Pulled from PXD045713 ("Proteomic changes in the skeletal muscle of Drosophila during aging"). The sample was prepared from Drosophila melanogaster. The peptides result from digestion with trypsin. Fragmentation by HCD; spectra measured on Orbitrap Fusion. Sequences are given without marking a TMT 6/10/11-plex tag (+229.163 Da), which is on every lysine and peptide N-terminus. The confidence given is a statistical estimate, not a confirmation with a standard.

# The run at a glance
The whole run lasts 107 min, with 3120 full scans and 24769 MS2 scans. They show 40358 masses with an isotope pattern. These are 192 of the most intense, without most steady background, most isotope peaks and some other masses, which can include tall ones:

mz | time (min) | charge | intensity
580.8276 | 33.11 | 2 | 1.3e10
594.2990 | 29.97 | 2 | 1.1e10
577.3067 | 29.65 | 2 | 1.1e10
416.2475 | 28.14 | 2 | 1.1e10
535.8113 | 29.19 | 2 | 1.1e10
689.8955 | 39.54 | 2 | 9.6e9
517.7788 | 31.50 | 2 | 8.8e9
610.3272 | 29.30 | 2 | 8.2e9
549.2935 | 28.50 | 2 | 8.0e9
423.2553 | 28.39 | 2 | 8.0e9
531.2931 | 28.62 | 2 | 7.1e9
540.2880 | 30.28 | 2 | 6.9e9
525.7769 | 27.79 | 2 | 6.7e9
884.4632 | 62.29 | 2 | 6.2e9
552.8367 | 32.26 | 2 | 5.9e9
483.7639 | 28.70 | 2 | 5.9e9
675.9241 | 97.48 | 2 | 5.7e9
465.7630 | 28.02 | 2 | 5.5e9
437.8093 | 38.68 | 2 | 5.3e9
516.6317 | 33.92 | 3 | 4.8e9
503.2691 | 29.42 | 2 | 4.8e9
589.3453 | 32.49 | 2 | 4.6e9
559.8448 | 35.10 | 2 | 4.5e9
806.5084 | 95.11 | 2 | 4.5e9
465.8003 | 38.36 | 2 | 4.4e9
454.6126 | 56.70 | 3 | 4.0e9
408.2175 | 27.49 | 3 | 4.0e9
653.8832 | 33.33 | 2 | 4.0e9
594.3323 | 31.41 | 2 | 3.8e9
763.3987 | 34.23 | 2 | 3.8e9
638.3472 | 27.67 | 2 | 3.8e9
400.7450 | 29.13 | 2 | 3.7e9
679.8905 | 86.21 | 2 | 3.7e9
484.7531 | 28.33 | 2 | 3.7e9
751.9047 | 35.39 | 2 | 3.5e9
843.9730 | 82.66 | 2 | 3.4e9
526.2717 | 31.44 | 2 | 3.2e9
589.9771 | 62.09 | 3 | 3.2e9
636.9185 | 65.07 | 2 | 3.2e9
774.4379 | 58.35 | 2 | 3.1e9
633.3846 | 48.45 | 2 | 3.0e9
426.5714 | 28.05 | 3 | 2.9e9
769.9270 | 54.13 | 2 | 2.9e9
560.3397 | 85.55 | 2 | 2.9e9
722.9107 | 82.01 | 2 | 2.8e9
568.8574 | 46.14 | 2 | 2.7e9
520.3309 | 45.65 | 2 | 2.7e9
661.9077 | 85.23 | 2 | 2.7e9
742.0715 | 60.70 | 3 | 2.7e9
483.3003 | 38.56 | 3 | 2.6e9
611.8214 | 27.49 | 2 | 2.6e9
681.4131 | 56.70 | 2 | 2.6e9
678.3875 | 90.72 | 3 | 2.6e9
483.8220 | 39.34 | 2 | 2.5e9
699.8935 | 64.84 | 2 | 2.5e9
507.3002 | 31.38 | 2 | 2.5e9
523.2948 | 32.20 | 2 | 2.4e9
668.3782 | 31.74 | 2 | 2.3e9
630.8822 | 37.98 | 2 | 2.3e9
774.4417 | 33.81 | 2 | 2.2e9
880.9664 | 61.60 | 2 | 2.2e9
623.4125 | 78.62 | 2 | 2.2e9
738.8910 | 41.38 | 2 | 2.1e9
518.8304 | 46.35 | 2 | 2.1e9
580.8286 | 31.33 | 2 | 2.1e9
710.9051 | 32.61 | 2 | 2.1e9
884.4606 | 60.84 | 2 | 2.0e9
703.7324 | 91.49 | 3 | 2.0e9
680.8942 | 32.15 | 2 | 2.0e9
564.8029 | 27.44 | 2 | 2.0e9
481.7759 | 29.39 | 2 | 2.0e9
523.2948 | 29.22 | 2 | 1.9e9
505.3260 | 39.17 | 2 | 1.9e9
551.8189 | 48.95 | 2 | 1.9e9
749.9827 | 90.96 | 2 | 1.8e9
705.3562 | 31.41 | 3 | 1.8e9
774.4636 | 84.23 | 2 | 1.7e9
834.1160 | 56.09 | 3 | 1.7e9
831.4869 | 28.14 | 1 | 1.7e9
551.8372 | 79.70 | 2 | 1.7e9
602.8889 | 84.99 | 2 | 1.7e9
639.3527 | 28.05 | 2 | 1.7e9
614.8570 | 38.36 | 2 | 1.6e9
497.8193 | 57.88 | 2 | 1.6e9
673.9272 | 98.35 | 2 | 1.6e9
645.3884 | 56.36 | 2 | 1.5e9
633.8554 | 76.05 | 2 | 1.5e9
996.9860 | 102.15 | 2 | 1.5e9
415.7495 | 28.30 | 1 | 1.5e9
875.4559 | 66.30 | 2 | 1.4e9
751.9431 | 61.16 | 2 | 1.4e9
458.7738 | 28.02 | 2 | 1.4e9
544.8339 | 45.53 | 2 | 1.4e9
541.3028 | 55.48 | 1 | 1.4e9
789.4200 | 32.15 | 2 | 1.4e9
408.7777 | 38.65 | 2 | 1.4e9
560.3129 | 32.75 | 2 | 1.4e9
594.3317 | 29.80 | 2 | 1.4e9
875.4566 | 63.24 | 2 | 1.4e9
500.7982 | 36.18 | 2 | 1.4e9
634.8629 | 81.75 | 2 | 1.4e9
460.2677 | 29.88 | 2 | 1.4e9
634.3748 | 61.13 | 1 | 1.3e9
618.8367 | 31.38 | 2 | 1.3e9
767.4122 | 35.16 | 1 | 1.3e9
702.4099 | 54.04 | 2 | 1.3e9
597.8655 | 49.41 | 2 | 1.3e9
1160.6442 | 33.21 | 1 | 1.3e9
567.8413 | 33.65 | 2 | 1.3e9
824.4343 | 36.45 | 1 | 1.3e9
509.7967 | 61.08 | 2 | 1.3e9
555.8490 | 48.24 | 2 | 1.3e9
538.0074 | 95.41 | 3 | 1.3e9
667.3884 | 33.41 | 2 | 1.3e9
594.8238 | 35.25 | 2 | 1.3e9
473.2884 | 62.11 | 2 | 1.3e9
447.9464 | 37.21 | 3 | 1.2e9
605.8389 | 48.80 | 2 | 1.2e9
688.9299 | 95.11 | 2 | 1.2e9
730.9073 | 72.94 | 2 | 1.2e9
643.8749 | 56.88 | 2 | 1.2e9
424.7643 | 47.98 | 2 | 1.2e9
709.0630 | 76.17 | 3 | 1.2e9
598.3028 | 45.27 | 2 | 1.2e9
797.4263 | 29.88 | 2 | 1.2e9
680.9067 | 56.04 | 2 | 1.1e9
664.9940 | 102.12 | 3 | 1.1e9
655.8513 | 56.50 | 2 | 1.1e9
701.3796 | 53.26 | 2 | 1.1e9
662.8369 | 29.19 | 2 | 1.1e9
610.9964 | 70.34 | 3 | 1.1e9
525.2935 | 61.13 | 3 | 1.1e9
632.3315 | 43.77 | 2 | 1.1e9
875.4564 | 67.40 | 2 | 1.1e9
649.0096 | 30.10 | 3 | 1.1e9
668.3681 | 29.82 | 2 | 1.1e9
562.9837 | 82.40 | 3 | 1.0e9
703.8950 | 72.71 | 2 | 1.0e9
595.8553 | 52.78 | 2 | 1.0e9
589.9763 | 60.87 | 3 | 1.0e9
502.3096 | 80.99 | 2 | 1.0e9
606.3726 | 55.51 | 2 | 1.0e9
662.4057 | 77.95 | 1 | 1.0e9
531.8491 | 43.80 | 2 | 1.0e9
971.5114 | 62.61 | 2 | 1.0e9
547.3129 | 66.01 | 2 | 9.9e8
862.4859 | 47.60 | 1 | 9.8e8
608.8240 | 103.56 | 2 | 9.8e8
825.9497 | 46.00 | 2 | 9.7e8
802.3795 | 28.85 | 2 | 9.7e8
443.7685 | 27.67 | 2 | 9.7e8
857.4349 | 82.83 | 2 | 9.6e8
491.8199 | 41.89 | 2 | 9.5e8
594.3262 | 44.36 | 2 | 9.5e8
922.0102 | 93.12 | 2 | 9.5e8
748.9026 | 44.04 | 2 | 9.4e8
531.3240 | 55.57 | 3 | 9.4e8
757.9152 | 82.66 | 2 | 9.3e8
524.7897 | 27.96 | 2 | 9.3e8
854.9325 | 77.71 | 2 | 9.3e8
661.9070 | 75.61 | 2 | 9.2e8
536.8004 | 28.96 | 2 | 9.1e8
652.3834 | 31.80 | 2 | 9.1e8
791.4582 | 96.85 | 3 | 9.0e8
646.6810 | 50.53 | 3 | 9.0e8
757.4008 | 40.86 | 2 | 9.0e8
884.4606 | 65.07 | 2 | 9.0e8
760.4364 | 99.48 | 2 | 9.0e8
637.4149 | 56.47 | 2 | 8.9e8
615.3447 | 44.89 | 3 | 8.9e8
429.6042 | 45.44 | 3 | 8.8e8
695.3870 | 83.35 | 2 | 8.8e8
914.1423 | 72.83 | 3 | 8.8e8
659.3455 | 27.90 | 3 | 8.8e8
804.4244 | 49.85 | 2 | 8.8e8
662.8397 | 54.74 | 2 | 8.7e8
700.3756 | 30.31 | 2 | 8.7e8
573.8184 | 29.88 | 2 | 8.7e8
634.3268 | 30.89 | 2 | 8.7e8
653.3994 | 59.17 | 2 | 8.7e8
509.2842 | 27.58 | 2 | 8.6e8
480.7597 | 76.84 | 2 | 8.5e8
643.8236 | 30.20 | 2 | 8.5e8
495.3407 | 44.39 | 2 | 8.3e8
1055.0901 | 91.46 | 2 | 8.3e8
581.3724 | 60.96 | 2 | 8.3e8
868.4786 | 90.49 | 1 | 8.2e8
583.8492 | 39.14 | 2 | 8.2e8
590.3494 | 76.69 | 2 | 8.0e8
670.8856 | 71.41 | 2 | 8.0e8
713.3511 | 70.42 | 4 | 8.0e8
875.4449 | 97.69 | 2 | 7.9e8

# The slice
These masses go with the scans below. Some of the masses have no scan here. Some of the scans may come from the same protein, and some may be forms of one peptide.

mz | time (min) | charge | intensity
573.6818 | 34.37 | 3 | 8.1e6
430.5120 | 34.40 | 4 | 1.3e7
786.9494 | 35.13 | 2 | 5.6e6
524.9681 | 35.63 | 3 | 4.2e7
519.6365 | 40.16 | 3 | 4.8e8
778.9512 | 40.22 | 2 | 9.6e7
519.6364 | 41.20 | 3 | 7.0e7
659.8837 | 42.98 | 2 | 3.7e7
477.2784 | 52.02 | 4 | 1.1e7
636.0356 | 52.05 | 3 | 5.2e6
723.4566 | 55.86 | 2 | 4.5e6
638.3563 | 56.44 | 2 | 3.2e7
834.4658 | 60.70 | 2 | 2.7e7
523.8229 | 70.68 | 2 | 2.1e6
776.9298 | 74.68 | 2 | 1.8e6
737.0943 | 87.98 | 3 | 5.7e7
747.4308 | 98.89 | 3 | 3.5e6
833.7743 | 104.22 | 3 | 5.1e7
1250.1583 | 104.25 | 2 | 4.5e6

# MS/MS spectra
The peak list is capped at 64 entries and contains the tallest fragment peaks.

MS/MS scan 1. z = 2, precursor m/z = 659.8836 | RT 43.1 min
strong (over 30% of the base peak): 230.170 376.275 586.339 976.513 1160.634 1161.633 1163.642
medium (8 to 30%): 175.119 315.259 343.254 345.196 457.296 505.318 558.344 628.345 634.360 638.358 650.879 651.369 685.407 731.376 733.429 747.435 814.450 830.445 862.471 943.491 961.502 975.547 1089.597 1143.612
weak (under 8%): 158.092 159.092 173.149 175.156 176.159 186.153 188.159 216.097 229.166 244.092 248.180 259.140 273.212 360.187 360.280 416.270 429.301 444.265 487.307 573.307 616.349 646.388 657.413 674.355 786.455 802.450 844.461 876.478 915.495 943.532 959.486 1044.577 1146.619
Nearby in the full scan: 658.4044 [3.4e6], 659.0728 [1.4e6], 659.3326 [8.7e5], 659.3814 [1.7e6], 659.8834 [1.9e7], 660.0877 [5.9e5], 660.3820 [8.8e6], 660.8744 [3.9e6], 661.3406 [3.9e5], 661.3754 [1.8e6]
Ion assignments: 376.275 is y1, 505.318 is y2, 634.360 is y3, 733.429 is y4, 862.471 is y5, 976.513 is y6, 343.254 is b1, 457.296 is b2, 586.339 is b3, 685.407 is b4, 814.450 is b5, 943.491 is b6, 487.307 is y2-H2O, 616.349 is y3-H2O, 844.461 is y5-H2O, 959.486 is y6-NH3, 315.259 is a1, 429.301 is a2, 558.344 is a3, 657.413 is a4, 786.455 is a5, 915.495 is a6, 650.879 is prec-H2O++, 651.369 is prec-NH3++, 216.097 is internal NE-CO, 244.092 is internal NE, 230.170 is whole tag
Candidate: LNEVEEK
Confidence: almost certain, 99%
Probably mixed in: DVETGVLTTR/2 at m/z 660.37, with 175.119 is y1, 444.265 is b2, 573.307 is b3, 646.388 is y6, 674.355 is b4, 731.376 is b5, 747.435 is y7, 830.445 is b6, 876.478 is y8, 943.532 is b7, 975.547 is y9, 1044.577 is b8

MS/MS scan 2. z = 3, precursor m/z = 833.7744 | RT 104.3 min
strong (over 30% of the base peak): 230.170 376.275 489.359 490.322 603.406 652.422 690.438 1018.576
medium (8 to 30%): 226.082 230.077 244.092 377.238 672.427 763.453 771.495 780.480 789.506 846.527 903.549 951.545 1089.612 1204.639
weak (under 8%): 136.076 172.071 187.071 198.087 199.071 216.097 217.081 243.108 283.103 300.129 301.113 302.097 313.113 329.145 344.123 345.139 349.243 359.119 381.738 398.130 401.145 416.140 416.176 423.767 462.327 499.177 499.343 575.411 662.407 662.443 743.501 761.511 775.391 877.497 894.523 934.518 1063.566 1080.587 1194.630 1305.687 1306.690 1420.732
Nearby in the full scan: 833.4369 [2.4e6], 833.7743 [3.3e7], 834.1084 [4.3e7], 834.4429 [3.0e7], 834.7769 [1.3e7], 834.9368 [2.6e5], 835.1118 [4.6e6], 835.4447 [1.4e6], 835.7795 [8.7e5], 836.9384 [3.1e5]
Ion assignments: 376.275 is y1, 489.359 is y2, 652.422 is y3, 780.480 is y4, 894.523 is y5, 951.545 is y6, 1080.587 is y7, 1194.630 is y8, 377.238 is b1, 490.322 is b2, 603.406 is b3, 690.438 is b4, 789.506 is b5, 846.527 is b6, 903.549 is b7, 1018.576 is b8, 1089.612 is b9, 1204.639 is b10, 1305.687 is b11, 763.453 is y4-NH3, 877.497 is y5-NH3, 934.518 is y6-NH3, 1063.566 is y7-NH3, 672.427 is b4-H2O, 771.495 is b5-H2O, 349.243 is a1, 462.327 is a2, 575.411 is a3, 662.443 is a4, 761.511 is a5, 172.071 is internal GN, 187.071 is internal DA, 198.087 is internal TN-H2O, 199.071 is internal DT-H2O, 216.097 is internal TN, 217.081 is internal DT, 226.082 is internal NE-H2O, 230.077 is internal GGD, 243.108 is internal NQ, 244.092 is internal NE, 283.103 is internal NEG-H2O, 300.129 is internal GNQ, 301.113 is internal NEG, 302.097 is internal DAD, 329.145 is internal VGGD, 345.139 is internal TNE, 359.119 is internal GDAD, 136.076 is immonium Y, 230.170 is whole tag, 1306.690 is b11 iso1
Candidate: FLLSVGGDADTNEGNQYIK
Confidence: almost certain, 99%

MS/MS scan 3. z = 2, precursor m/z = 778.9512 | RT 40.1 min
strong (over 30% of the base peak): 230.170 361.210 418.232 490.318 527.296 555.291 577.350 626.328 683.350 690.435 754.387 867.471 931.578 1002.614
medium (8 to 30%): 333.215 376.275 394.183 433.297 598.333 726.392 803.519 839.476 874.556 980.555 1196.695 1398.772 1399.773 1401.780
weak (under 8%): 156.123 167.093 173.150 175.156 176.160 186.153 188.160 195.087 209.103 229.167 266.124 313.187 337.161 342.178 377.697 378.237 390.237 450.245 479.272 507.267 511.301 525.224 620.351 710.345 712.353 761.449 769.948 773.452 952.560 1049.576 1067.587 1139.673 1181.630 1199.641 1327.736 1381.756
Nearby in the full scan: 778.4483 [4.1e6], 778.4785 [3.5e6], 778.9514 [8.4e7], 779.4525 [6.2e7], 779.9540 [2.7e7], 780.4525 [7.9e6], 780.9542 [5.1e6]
Ion assignments: 376.275 is y1, 433.297 is y2, 490.318 is y3, 577.350 is y4, 690.435 is y5, 803.519 is y6, 874.556 is y7, 931.578 is y8, 1002.614 is y9, 1139.673 is y10, 1196.695 is y11, 361.210 is b1, 418.232 is b2, 555.291 is b3, 626.328 is b4, 683.350 is b5, 754.387 is b6, 377.697 is b6++, 867.471 is b7, 980.555 is b8, 1067.587 is b9, 1181.630 is b11, 1049.576 is b9-H2O, 333.215 is a1, 390.237 is a2, 527.296 is a3, 598.333 is a4, 726.392 is a6, 839.476 is a7, 952.560 is a8, 769.948 is prec-H2O++, 167.093 is internal GH-CO, 195.087 is internal GH, 209.103 is internal HA, 266.124 is internal GHA, 313.187 is internal AGAI, 337.161 is internal HAGA, 230.170 is whole tag
Candidate: MGHAGAIISGGK
Confidence: almost certain, 99%

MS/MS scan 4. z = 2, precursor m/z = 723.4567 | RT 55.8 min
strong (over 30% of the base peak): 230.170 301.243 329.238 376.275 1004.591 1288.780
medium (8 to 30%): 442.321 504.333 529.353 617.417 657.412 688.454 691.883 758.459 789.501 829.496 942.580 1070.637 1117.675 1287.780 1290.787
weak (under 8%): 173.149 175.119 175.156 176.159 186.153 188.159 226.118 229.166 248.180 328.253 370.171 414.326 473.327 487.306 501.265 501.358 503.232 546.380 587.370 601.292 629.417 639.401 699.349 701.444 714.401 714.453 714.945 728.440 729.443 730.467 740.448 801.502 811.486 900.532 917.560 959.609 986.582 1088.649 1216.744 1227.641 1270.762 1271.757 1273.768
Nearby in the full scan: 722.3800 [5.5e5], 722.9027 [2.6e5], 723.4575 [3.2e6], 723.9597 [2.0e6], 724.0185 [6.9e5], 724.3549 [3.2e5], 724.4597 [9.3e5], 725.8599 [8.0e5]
Ion assignments: 376.275 is y1, 504.333 is y2, 617.417 is y3, 688.454 is y4, 789.501 is y5, 917.560 is y6, 1004.591 is y7, 1117.675 is y8, 329.238 is b1, 442.321 is b2, 529.353 is b3, 657.412 is b4, 758.459 is b5, 829.496 is b6, 942.580 is b7, 1070.637 is b8, 487.306 is y2-NH3, 900.532 is y6-NH3, 986.582 is y7-H2O, 639.401 is b4-H2O, 740.448 is b5-H2O, 811.486 is b6-H2O, 301.243 is a1, 414.326 is a2, 501.358 is a3, 629.417 is a4, 730.467 is a5, 801.502 is a6, 714.453 is prec-H2O++, 714.945 is prec-NH3++, 230.170 is whole tag
Candidate: VISQTALQK
Confidence: almost certain, 99%

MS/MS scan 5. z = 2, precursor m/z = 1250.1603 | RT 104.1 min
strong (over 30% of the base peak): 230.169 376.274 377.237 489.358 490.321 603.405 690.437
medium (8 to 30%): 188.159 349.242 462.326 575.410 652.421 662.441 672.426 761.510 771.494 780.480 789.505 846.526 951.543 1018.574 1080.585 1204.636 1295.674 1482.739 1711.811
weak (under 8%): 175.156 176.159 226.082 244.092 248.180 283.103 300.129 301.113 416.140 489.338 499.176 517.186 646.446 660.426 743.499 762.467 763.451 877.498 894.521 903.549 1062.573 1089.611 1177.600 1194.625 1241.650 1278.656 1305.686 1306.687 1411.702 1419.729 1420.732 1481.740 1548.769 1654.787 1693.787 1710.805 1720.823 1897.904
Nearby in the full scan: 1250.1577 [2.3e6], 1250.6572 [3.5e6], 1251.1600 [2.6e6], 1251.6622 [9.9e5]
Same neutral mass as scan 2, at another charge and at about the same time. The peaks in common include scan 2's y1, y2, y3, y4, y5, y6, y7 and y8.
Ion assignments: 376.274 is y1, 489.358 is y2, 652.421 is y3, 780.480 is y4, 894.521 is y5, 951.543 is y6, 1080.585 is y7, 1194.625 is y8, 1295.674 is y9, 1481.740 is y11, 1710.805 is y14, 377.237 is b1, 490.321 is b2, 603.405 is b3, 690.437 is b4, 789.505 is b5, 846.526 is b6, 903.549 is b7, 1018.574 is b8, 1089.611 is b9, 1204.636 is b10, 1305.686 is b11, 1419.729 is b12, 1548.769 is b13, 762.467 is y4-H2O, 763.451 is y4-NH3, 877.498 is y5-NH3, 1062.573 is y7-H2O, 1177.600 is y8-NH3, 1278.656 is y9-NH3, 1693.787 is y14-NH3, 672.426 is b4-H2O, 771.494 is b5-H2O, 349.242 is a1, 462.326 is a2, 575.410 is a3, 662.441 is a4, 761.510 is a5, 1241.650 is prec-NH3++, 226.082 is internal NE-H2O, 244.092 is internal NE, 283.103 is internal NEG-H2O, 300.129 is internal GNQ, 301.113 is internal NEG, 230.169 is whole tag, 1306.687 is b11 iso1, 1420.732 is b12 iso1, 1482.739 is y11 iso1, 1711.811 is y14 iso1
Candidate: FLLSVGGDADTNEGNQYIK
Confidence: almost certain, 99%

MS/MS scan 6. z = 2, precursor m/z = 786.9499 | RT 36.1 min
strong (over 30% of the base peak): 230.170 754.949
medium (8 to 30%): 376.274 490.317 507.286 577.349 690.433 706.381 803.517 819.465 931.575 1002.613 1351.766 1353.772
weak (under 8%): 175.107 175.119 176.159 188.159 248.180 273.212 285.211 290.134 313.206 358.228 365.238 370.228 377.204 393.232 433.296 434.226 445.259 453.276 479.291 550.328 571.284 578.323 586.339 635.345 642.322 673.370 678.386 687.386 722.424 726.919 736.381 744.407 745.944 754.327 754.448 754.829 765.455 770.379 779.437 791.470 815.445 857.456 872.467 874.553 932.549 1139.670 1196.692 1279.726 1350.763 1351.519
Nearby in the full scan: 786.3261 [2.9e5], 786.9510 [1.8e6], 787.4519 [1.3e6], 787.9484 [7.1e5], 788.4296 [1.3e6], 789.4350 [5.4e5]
Compared with scan 3, this peptide measures about 16.00 Da heavier. Shared peaks include that scan's y4, y5, y6, y7, y8, y9, y10 and y11. Shifted by that mass: that scan's b1 to 377.204, b2 to 434.226, b3 to 571.284, b4 to 642.322, b6 to 770.379.
Ion assignments: 376.274 is y1, 433.296 is y2, 490.317 is y3, 577.349 is y4, 690.433 is y5, 803.517 is y6, 874.553 is y7, 931.575 is y8, 1002.613 is y9, 1139.670 is y10, 1196.692 is y11, 377.204 is b1, 434.226 is b2, 571.284 is b3, 642.322 is b4, 770.379 is b6, 370.228 is b2-CH4SO, 507.286 is b3-CH4SO, 578.323 is b4-CH4SO, 635.345 is b5-CH4SO, 706.381 is b6-CH4SO, 819.465 is b7-CH4SO, 932.549 is b8-CH4SO, 754.949 is prec-CH4SO++, 230.170 is whole tag
Candidate: M[Oxidation]GHAGAIISGGK
Confidence: almost certain, 99%

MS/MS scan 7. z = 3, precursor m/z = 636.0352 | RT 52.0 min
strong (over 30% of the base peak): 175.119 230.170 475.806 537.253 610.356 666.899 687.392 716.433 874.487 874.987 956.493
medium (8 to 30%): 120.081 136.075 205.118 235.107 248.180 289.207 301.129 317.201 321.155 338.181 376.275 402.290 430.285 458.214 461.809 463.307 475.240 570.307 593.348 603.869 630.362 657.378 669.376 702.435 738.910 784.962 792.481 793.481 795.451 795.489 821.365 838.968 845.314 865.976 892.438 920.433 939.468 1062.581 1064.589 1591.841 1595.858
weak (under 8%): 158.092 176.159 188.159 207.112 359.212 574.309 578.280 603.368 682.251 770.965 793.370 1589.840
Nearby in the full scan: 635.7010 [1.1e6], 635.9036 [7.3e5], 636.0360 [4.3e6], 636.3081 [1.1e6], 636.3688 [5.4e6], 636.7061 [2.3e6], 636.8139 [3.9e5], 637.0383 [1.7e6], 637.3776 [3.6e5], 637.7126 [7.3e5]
Ion assignments: 175.119 is y1, 338.181 is y2, 475.240 is y3, 574.309 is y4, 687.392 is y5, 956.493 is y8, 657.378 is y9++, 738.910 is y10++, 795.451 is y11++, 317.201 is b1, 430.285 is b2, 593.348 is b3, 475.806 is b4++, 610.356 is b7++, 666.899 is b8++, 716.433 is b9++, 784.962 is b10++, 158.092 is y1-NH3, 321.155 is y2-NH3, 458.214 is y3-NH3, 939.468 is y8-NH3, 289.207 is a1, 402.290 is a2, 630.362 is prec-NH3+++, 301.129 is internal HY, 136.075 is immonium Y, 230.170 is whole tag
Candidate: SIYKPGDLVHYR
Confidence: almost certain, 99%

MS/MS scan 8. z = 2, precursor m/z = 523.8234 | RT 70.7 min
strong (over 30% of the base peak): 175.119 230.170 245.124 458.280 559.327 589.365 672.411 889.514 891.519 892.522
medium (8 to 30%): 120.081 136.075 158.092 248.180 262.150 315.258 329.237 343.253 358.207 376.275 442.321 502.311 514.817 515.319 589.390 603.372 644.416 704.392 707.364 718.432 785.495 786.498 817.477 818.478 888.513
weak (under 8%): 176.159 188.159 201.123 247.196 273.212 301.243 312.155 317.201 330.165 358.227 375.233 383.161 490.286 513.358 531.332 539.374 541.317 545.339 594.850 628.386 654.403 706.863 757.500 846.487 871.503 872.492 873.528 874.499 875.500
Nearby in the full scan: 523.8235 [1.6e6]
Ion assignments: 175.119 is y1, 262.150 is y2, 375.233 is y3, 589.365 is y5, 704.392 is y6, 343.253 is b1, 458.280 is b2, 559.327 is b3, 672.411 is b4, 785.495 is b5, 158.092 is y1-NH3, 245.124 is y2-NH3, 358.207 is y3-NH3, 541.317 is b3-H2O, 654.403 is b4-H2O, 315.258 is a1, 531.332 is a3, 644.416 is a4, 757.500 is a5, 514.817 is prec-H2O++, 201.123 is internal LS, 312.155 is internal DTL-H2O, 330.165 is internal DTL, 230.170 is whole tag
Candidate: LDTLLSR
Confidence: almost certain, 98%

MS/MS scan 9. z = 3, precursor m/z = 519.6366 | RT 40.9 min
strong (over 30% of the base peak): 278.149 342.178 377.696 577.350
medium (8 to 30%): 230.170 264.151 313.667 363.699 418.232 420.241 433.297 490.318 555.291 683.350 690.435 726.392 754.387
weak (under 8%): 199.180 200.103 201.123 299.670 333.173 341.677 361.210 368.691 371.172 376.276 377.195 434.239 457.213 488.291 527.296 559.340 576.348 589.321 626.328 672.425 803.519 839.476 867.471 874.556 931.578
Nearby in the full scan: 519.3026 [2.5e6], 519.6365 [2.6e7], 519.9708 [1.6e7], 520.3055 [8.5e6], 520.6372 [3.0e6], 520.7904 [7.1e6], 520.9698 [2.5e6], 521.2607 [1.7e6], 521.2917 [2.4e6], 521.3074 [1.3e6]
Same neutral mass as scan 3, in a different charge state. The peaks in common include scan 3's y1, y2, y3, y4, y5, y6, y7 and y8.
Ion assignments: 376.276 is y1, 433.297 is y2, 490.318 is y3, 577.350 is y4, 690.435 is y5, 803.519 is y6, 874.556 is y7, 931.578 is y8, 361.210 is b1, 418.232 is b2, 555.291 is b3, 278.149 is b3++, 626.328 is b4, 313.667 is b4++, 683.350 is b5, 342.178 is b5++, 754.387 is b6, 377.696 is b6++, 867.471 is b7, 434.239 is b7++, 559.340 is y4-H2O, 672.425 is y5-H2O, 333.173 is b5-H2O++, 368.691 is b6-H2O++, 527.296 is a3, 726.392 is a6, 839.476 is a7, 200.103 is internal AGA, 201.123 is internal IS, 230.170 is whole tag
Candidate: MGHAGAIISGGK
Confidence: almost certain, 99%

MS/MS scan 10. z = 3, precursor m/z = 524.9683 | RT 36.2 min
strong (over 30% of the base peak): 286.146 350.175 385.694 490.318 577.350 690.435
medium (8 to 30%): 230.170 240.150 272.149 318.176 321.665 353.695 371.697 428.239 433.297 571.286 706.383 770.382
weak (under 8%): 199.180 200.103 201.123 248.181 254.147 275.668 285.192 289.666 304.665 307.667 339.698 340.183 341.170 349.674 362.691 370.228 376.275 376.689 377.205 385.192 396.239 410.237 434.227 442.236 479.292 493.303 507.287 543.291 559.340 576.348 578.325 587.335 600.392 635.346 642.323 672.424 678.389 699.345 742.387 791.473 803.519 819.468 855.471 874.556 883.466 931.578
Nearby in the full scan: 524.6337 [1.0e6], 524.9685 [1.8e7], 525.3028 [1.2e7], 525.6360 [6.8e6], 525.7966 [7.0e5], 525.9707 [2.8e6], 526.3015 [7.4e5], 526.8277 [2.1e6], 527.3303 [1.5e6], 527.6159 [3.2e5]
The same neutral mass as scan 6, at another charge and at about the same time. Recurring here: that scan's y1, y2, y3, y4, y5, y6, y7 and y8.
Ion assignments: 376.275 is y1, 433.297 is y2, 490.318 is y3, 577.350 is y4, 690.435 is y5, 803.519 is y6, 874.556 is y7, 931.578 is y8, 377.205 is b1, 434.227 is b2, 571.286 is b3, 286.146 is b3++, 642.323 is b4, 321.665 is b4++, 699.345 is b5, 350.175 is b5++, 770.382 is b6, 385.694 is b6++, 883.466 is b7, 442.236 is b7++, 559.340 is y4-H2O, 672.424 is y5-H2O, 370.228 is b2-CH4SO, 507.287 is b3-CH4SO, 578.325 is b4-CH4SO, 635.346 is b5-CH4SO, 341.170 is b5-H2O++, 706.383 is b6-CH4SO, 376.689 is b6-H2O++, 819.468 is b7-CH4SO, 543.291 is a3, 742.387 is a6, 855.471 is a7, 200.103 is internal AGA, 201.123 is internal IS, 230.170 is whole tag
Candidate: M[Oxidation]GHAGAIISGGK
Confidence: almost certain, 99%

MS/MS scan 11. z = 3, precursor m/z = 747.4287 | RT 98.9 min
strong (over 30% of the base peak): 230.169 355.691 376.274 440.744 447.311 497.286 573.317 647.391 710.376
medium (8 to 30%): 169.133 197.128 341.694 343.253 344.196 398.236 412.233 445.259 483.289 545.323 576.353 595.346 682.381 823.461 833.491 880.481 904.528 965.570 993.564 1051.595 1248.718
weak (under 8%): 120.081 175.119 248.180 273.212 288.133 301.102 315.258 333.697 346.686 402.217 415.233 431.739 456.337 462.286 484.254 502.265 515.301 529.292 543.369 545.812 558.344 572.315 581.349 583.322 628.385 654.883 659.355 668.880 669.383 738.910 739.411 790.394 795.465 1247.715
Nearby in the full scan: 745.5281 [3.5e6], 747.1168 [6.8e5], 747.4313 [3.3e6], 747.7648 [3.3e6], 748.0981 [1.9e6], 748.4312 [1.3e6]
Ion assignments: 376.274 is y1, 447.311 is y2, 576.353 is y3, 647.391 is y4, 833.491 is y6, 904.528 is y7, 1051.595 is y8, 1247.715 is y10, 445.259 is b3, 573.317 is b4, 710.376 is b5, 355.691 is b5++, 823.461 is b6, 412.233 is b6++, 880.481 is b7, 440.744 is b7++, 993.564 is b8, 497.286 is b8++, 545.812 is b9++, 595.346 is b10++, 668.880 is b11++, 558.344 is y3-H2O, 346.686 is b5-H2O++, 431.739 is b7-H2O++, 738.910 is b13-H2O++, 545.323 is a4, 682.381 is a5, 795.465 is a6, 965.570 is a8, 169.133 is internal PV-CO, 197.128 is internal PV, 344.196 is internal PVF, 415.233 is internal PVFA, 502.265 is internal PVFAS, 120.081 is immonium F, 230.169 is whole tag, 669.383 is b11++ iso1, 739.411 is b13-H2O++ iso1, 1248.718 is y10 iso1
Candidate: GGTQHLGLPVFASVAEAK
Confidence: almost certain, 99%

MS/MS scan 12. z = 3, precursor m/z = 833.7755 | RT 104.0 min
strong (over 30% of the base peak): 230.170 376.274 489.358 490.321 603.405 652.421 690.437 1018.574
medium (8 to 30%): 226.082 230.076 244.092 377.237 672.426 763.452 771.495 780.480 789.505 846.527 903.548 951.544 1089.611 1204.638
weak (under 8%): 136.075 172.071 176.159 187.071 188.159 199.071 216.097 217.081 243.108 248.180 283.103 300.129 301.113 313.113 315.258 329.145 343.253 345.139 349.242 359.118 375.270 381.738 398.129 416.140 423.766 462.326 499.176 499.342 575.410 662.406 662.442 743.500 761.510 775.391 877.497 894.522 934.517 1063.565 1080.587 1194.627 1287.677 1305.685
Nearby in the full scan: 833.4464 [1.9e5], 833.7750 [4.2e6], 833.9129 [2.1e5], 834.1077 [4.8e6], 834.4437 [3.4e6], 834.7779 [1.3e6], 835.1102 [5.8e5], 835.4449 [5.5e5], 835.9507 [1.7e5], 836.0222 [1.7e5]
The same neutral mass as scan 5, at another charge and at about the same time. The peaks in common include scan 5's y1, y2, y3, y4, y5, y6, y7 and y8.
Ion assignments: 376.274 is y1, 489.358 is y2, 652.421 is y3, 780.480 is y4, 894.522 is y5, 951.544 is y6, 1080.587 is y7, 1194.627 is y8, 377.237 is b1, 490.321 is b2, 603.405 is b3, 690.437 is b4, 789.505 is b5, 846.527 is b6, 903.548 is b7, 1018.574 is b8, 1089.611 is b9, 1204.638 is b10, 1305.685 is b11, 763.452 is y4-NH3, 877.497 is y5-NH3, 934.517 is y6-NH3, 1063.565 is y7-NH3, 672.426 is b4-H2O, 771.495 is b5-H2O, 1287.677 is b11-H2O, 349.242 is a1, 462.326 is a2, 575.410 is a3, 662.442 is a4, 761.510 is a5, 172.071 is internal GN, 187.071 is internal DA, 199.071 is internal DT-H2O, 216.097 is internal TN, 217.081 is internal DT, 226.082 is internal NE-H2O, 230.076 is internal GGD, 243.108 is internal NQ, 244.092 is internal NE, 283.103 is internal NEG-H2O, 300.129 is internal GNQ, 301.113 is internal NEG, 329.145 is internal VGGD, 345.139 is internal TNE, 359.118 is internal GDAD, 136.075 is immonium Y, 230.170 is whole tag
Candidate: FLLSVGGDADTNEGNQYIK
Confidence: almost certain, 99%

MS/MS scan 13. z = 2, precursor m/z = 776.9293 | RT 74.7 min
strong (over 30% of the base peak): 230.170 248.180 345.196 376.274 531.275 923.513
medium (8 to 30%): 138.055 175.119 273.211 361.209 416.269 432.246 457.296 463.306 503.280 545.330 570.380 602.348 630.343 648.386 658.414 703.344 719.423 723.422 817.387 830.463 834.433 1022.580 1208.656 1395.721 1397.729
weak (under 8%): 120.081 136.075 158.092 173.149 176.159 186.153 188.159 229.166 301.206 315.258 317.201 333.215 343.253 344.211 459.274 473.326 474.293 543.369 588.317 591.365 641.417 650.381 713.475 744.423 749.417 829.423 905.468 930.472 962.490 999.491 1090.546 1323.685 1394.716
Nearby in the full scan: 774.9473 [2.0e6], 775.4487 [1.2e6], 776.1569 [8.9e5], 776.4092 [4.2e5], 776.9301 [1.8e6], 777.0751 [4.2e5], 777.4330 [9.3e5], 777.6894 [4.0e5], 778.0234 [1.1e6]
Ion assignments: 376.274 is y1, 463.306 is y2, 591.365 is y3, 648.386 is y4, 719.423 is y5, 923.513 is y7, 1022.580 is y8, 1208.656 is y9, 345.196 is b1, 531.275 is b2, 630.343 is b3, 834.433 is b5, 905.468 is b6, 962.490 is b7, 1090.546 is b8, 317.201 is a1, 503.280 is a2, 602.348 is a3, 120.081 is immonium F, 230.170 is whole tag
Candidate: DWVFGAGQSK
Confidence: almost certain, 99%

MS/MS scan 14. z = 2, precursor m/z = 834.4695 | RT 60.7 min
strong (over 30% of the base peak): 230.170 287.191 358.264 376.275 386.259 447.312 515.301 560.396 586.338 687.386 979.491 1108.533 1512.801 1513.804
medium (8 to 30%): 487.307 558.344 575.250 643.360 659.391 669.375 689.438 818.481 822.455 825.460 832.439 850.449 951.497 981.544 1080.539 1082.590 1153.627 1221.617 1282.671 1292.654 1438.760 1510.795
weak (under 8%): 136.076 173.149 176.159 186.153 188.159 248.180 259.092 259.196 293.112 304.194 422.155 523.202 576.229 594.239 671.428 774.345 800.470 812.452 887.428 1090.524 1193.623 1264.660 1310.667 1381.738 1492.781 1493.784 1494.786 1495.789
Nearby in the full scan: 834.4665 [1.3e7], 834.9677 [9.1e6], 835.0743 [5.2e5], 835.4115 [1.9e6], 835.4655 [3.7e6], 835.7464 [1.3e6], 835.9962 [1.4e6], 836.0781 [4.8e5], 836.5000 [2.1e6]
Ion assignments: 376.275 is y1, 447.312 is y2, 560.396 is y3, 689.438 is y4, 818.481 is y5, 981.544 is y6, 1082.590 is y7, 1153.627 is y8, 1282.671 is y9, 1381.738 is y10, 287.191 is b1, 386.259 is b2, 515.301 is b3, 586.338 is b4, 687.386 is b5, 850.449 is b6, 979.491 is b7, 1108.533 is b8, 1221.617 is b9, 1292.654 is b10, 671.428 is y4-H2O, 800.470 is y5-H2O, 1264.660 is y9-H2O, 669.375 is b5-H2O, 832.439 is b6-H2O, 1090.524 is b8-H2O, 259.196 is a1, 358.264 is a2, 487.307 is a3, 558.344 is a4, 659.391 is a5, 822.455 is a6, 951.497 is a7, 1080.539 is a8, 1193.623 is a9, 825.460 is prec-H2O++, 259.092 is internal EE, 293.112 is internal YE, 422.155 is internal YEE, 523.202 is internal TYEE, 136.076 is immonium Y, 230.170 is whole tag
Candidate: GVEATYEEIAK
Confidence: highly likely, 90%

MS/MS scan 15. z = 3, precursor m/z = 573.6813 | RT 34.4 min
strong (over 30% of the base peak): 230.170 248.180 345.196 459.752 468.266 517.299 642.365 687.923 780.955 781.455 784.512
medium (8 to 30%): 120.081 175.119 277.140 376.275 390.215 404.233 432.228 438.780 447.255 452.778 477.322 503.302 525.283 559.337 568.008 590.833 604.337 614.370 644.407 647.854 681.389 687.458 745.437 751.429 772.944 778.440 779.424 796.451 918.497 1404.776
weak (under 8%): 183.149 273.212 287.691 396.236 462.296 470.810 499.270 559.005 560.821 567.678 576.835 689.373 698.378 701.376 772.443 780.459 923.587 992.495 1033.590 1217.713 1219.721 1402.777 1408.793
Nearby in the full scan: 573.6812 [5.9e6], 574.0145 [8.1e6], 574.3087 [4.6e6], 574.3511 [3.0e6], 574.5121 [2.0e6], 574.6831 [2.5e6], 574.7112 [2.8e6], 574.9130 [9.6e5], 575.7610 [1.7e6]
Ion assignments: 376.275 is y1, 477.322 is y2, 287.691 is y3++, 687.458 is y4, 784.512 is y5, 470.810 is y6++, 644.407 is y9++, 687.923 is y10++, 345.196 is b1, 432.228 is b2, 642.365 is b4, 779.424 is b5, 390.215 is b5++, 468.266 is b6++, 923.587 is y6-NH3, 462.296 is y6-NH3++, 918.497 is b6-NH3, 459.752 is b6-NH3++, 404.233 is a2, 614.370 is a4, 751.429 is a5, 567.678 is prec-H2O+++, 568.008 is prec-NH3+++, 230.170 is whole tag
Candidate: DSPLHRPLPTK
Confidence: almost certain, 99%

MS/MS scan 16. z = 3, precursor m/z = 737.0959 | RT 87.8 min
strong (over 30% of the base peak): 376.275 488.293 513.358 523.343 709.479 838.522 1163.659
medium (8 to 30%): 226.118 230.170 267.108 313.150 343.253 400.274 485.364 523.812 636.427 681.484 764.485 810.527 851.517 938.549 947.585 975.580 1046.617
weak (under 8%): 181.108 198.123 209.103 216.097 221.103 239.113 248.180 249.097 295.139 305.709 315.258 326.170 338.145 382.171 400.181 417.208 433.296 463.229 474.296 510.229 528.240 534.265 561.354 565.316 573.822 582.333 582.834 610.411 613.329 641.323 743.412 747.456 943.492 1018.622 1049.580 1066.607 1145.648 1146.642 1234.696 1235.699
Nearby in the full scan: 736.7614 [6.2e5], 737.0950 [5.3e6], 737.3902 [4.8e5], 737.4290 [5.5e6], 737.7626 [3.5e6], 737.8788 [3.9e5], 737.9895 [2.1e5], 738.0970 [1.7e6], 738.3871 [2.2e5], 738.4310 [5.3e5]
Ion assignments: 376.275 is y1, 523.343 is y2, 636.427 is y3, 764.485 is y4, 851.517 is y5, 938.549 is y6, 1066.607 is y7, 1163.659 is y8, 582.333 is y8++, 1234.696 is y9, 343.253 is b1, 400.274 is b2, 513.358 is b3, 610.411 is b4, 709.479 is b5, 838.522 is b6, 975.580 is b7, 488.293 is b7++, 1046.617 is b8, 523.812 is b8++, 747.456 is y4-NH3, 1049.580 is y7-NH3, 1145.648 is y8-H2O, 1146.642 is y8-NH3, 573.822 is y8-NH3++, 315.258 is a1, 485.364 is a3, 681.484 is a5, 810.527 is a6, 947.585 is a7, 1018.622 is a8, 181.108 is internal HA-CO, 198.123 is internal PQ-CO, 209.103 is internal HA, 216.097 is internal QS, 226.118 is internal PQ, 239.113 is internal EH-CO, 249.097 is internal EH-H2O, 267.108 is internal EH, 295.139 is internal PQS-H2O, 313.150 is internal PQS, 326.170 is internal PVE, 338.145 is internal EHA, 400.181 is internal PQSS, 463.229 is internal PVEH, 528.240 is internal PQSSQ, 534.265 is internal PVEHA, 641.323 is internal PQSSQL, 230.170 is whole tag, 582.834 is y8++ iso1, 1235.699 is y9 iso1
Candidate: LGLPVEHAPQSSQLFK
Confidence: almost certain, 99%

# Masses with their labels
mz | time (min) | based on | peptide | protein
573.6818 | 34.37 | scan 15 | DSPLHRPLPTK | Zasp66
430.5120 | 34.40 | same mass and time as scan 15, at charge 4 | DSPLHRPLPTK | Zasp66
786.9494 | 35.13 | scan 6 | M[Oxidation]GHAGAIISGGK | Scsalpha1
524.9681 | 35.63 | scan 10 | M[Oxidation]GHAGAIISGGK | Scsalpha1
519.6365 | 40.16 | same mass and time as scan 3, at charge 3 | MGHAGAIISGGK | Scsalpha1
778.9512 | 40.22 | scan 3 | MGHAGAIISGGK | Scsalpha1
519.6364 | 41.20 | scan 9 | MGHAGAIISGGK | Scsalpha1
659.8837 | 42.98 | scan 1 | LNEVEEK | Top2
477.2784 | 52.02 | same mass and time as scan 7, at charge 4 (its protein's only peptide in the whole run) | SIYKPGDLVHYR | Tep3 (rests on one peptide)
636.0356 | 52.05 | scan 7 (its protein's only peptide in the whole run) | SIYKPGDLVHYR | Tep3 (rests on one peptide)
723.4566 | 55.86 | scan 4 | VISQTALQK | Ns2
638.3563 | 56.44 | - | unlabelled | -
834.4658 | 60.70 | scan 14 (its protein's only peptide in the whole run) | GVEATYEEIAK | Pdh (rests on one peptide)
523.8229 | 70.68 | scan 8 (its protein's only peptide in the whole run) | LDTLLSR | SD09582p (Q8MZG6) (rests on one peptide)
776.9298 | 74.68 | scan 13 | DWVFGAGQSK | Ns2
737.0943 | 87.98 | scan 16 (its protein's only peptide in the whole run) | LGLPVEHAPQSSQLFK | stnB (rests on one peptide)
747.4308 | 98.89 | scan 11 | GGTQHLGLPVFASVAEAK | Scsalpha1
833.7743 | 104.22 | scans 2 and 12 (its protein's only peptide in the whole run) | FLLSVGGDADTNEGNQYIK | Idgf3 (rests on one peptide)
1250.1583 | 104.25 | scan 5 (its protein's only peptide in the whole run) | FLLSVGGDADTNEGNQYIK | Idgf3 (rests on one peptide)

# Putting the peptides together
- Scans 3, 6, 9, 10 and 11: 2 peptides of Succinate--CoA ligase [ADP/GDP-forming] subunit alpha, mitochondrial (Scsalpha1, Q94522). These scans cover residues 73-90 and 279-290 of its 328 residues.
- Scans 4 and 13: 2 peptides of Nucleolar GTP-binding protein 2 (Ns2, Q7JXU4). These scans cover residues 93-101 and 200-209 of its 674 residues.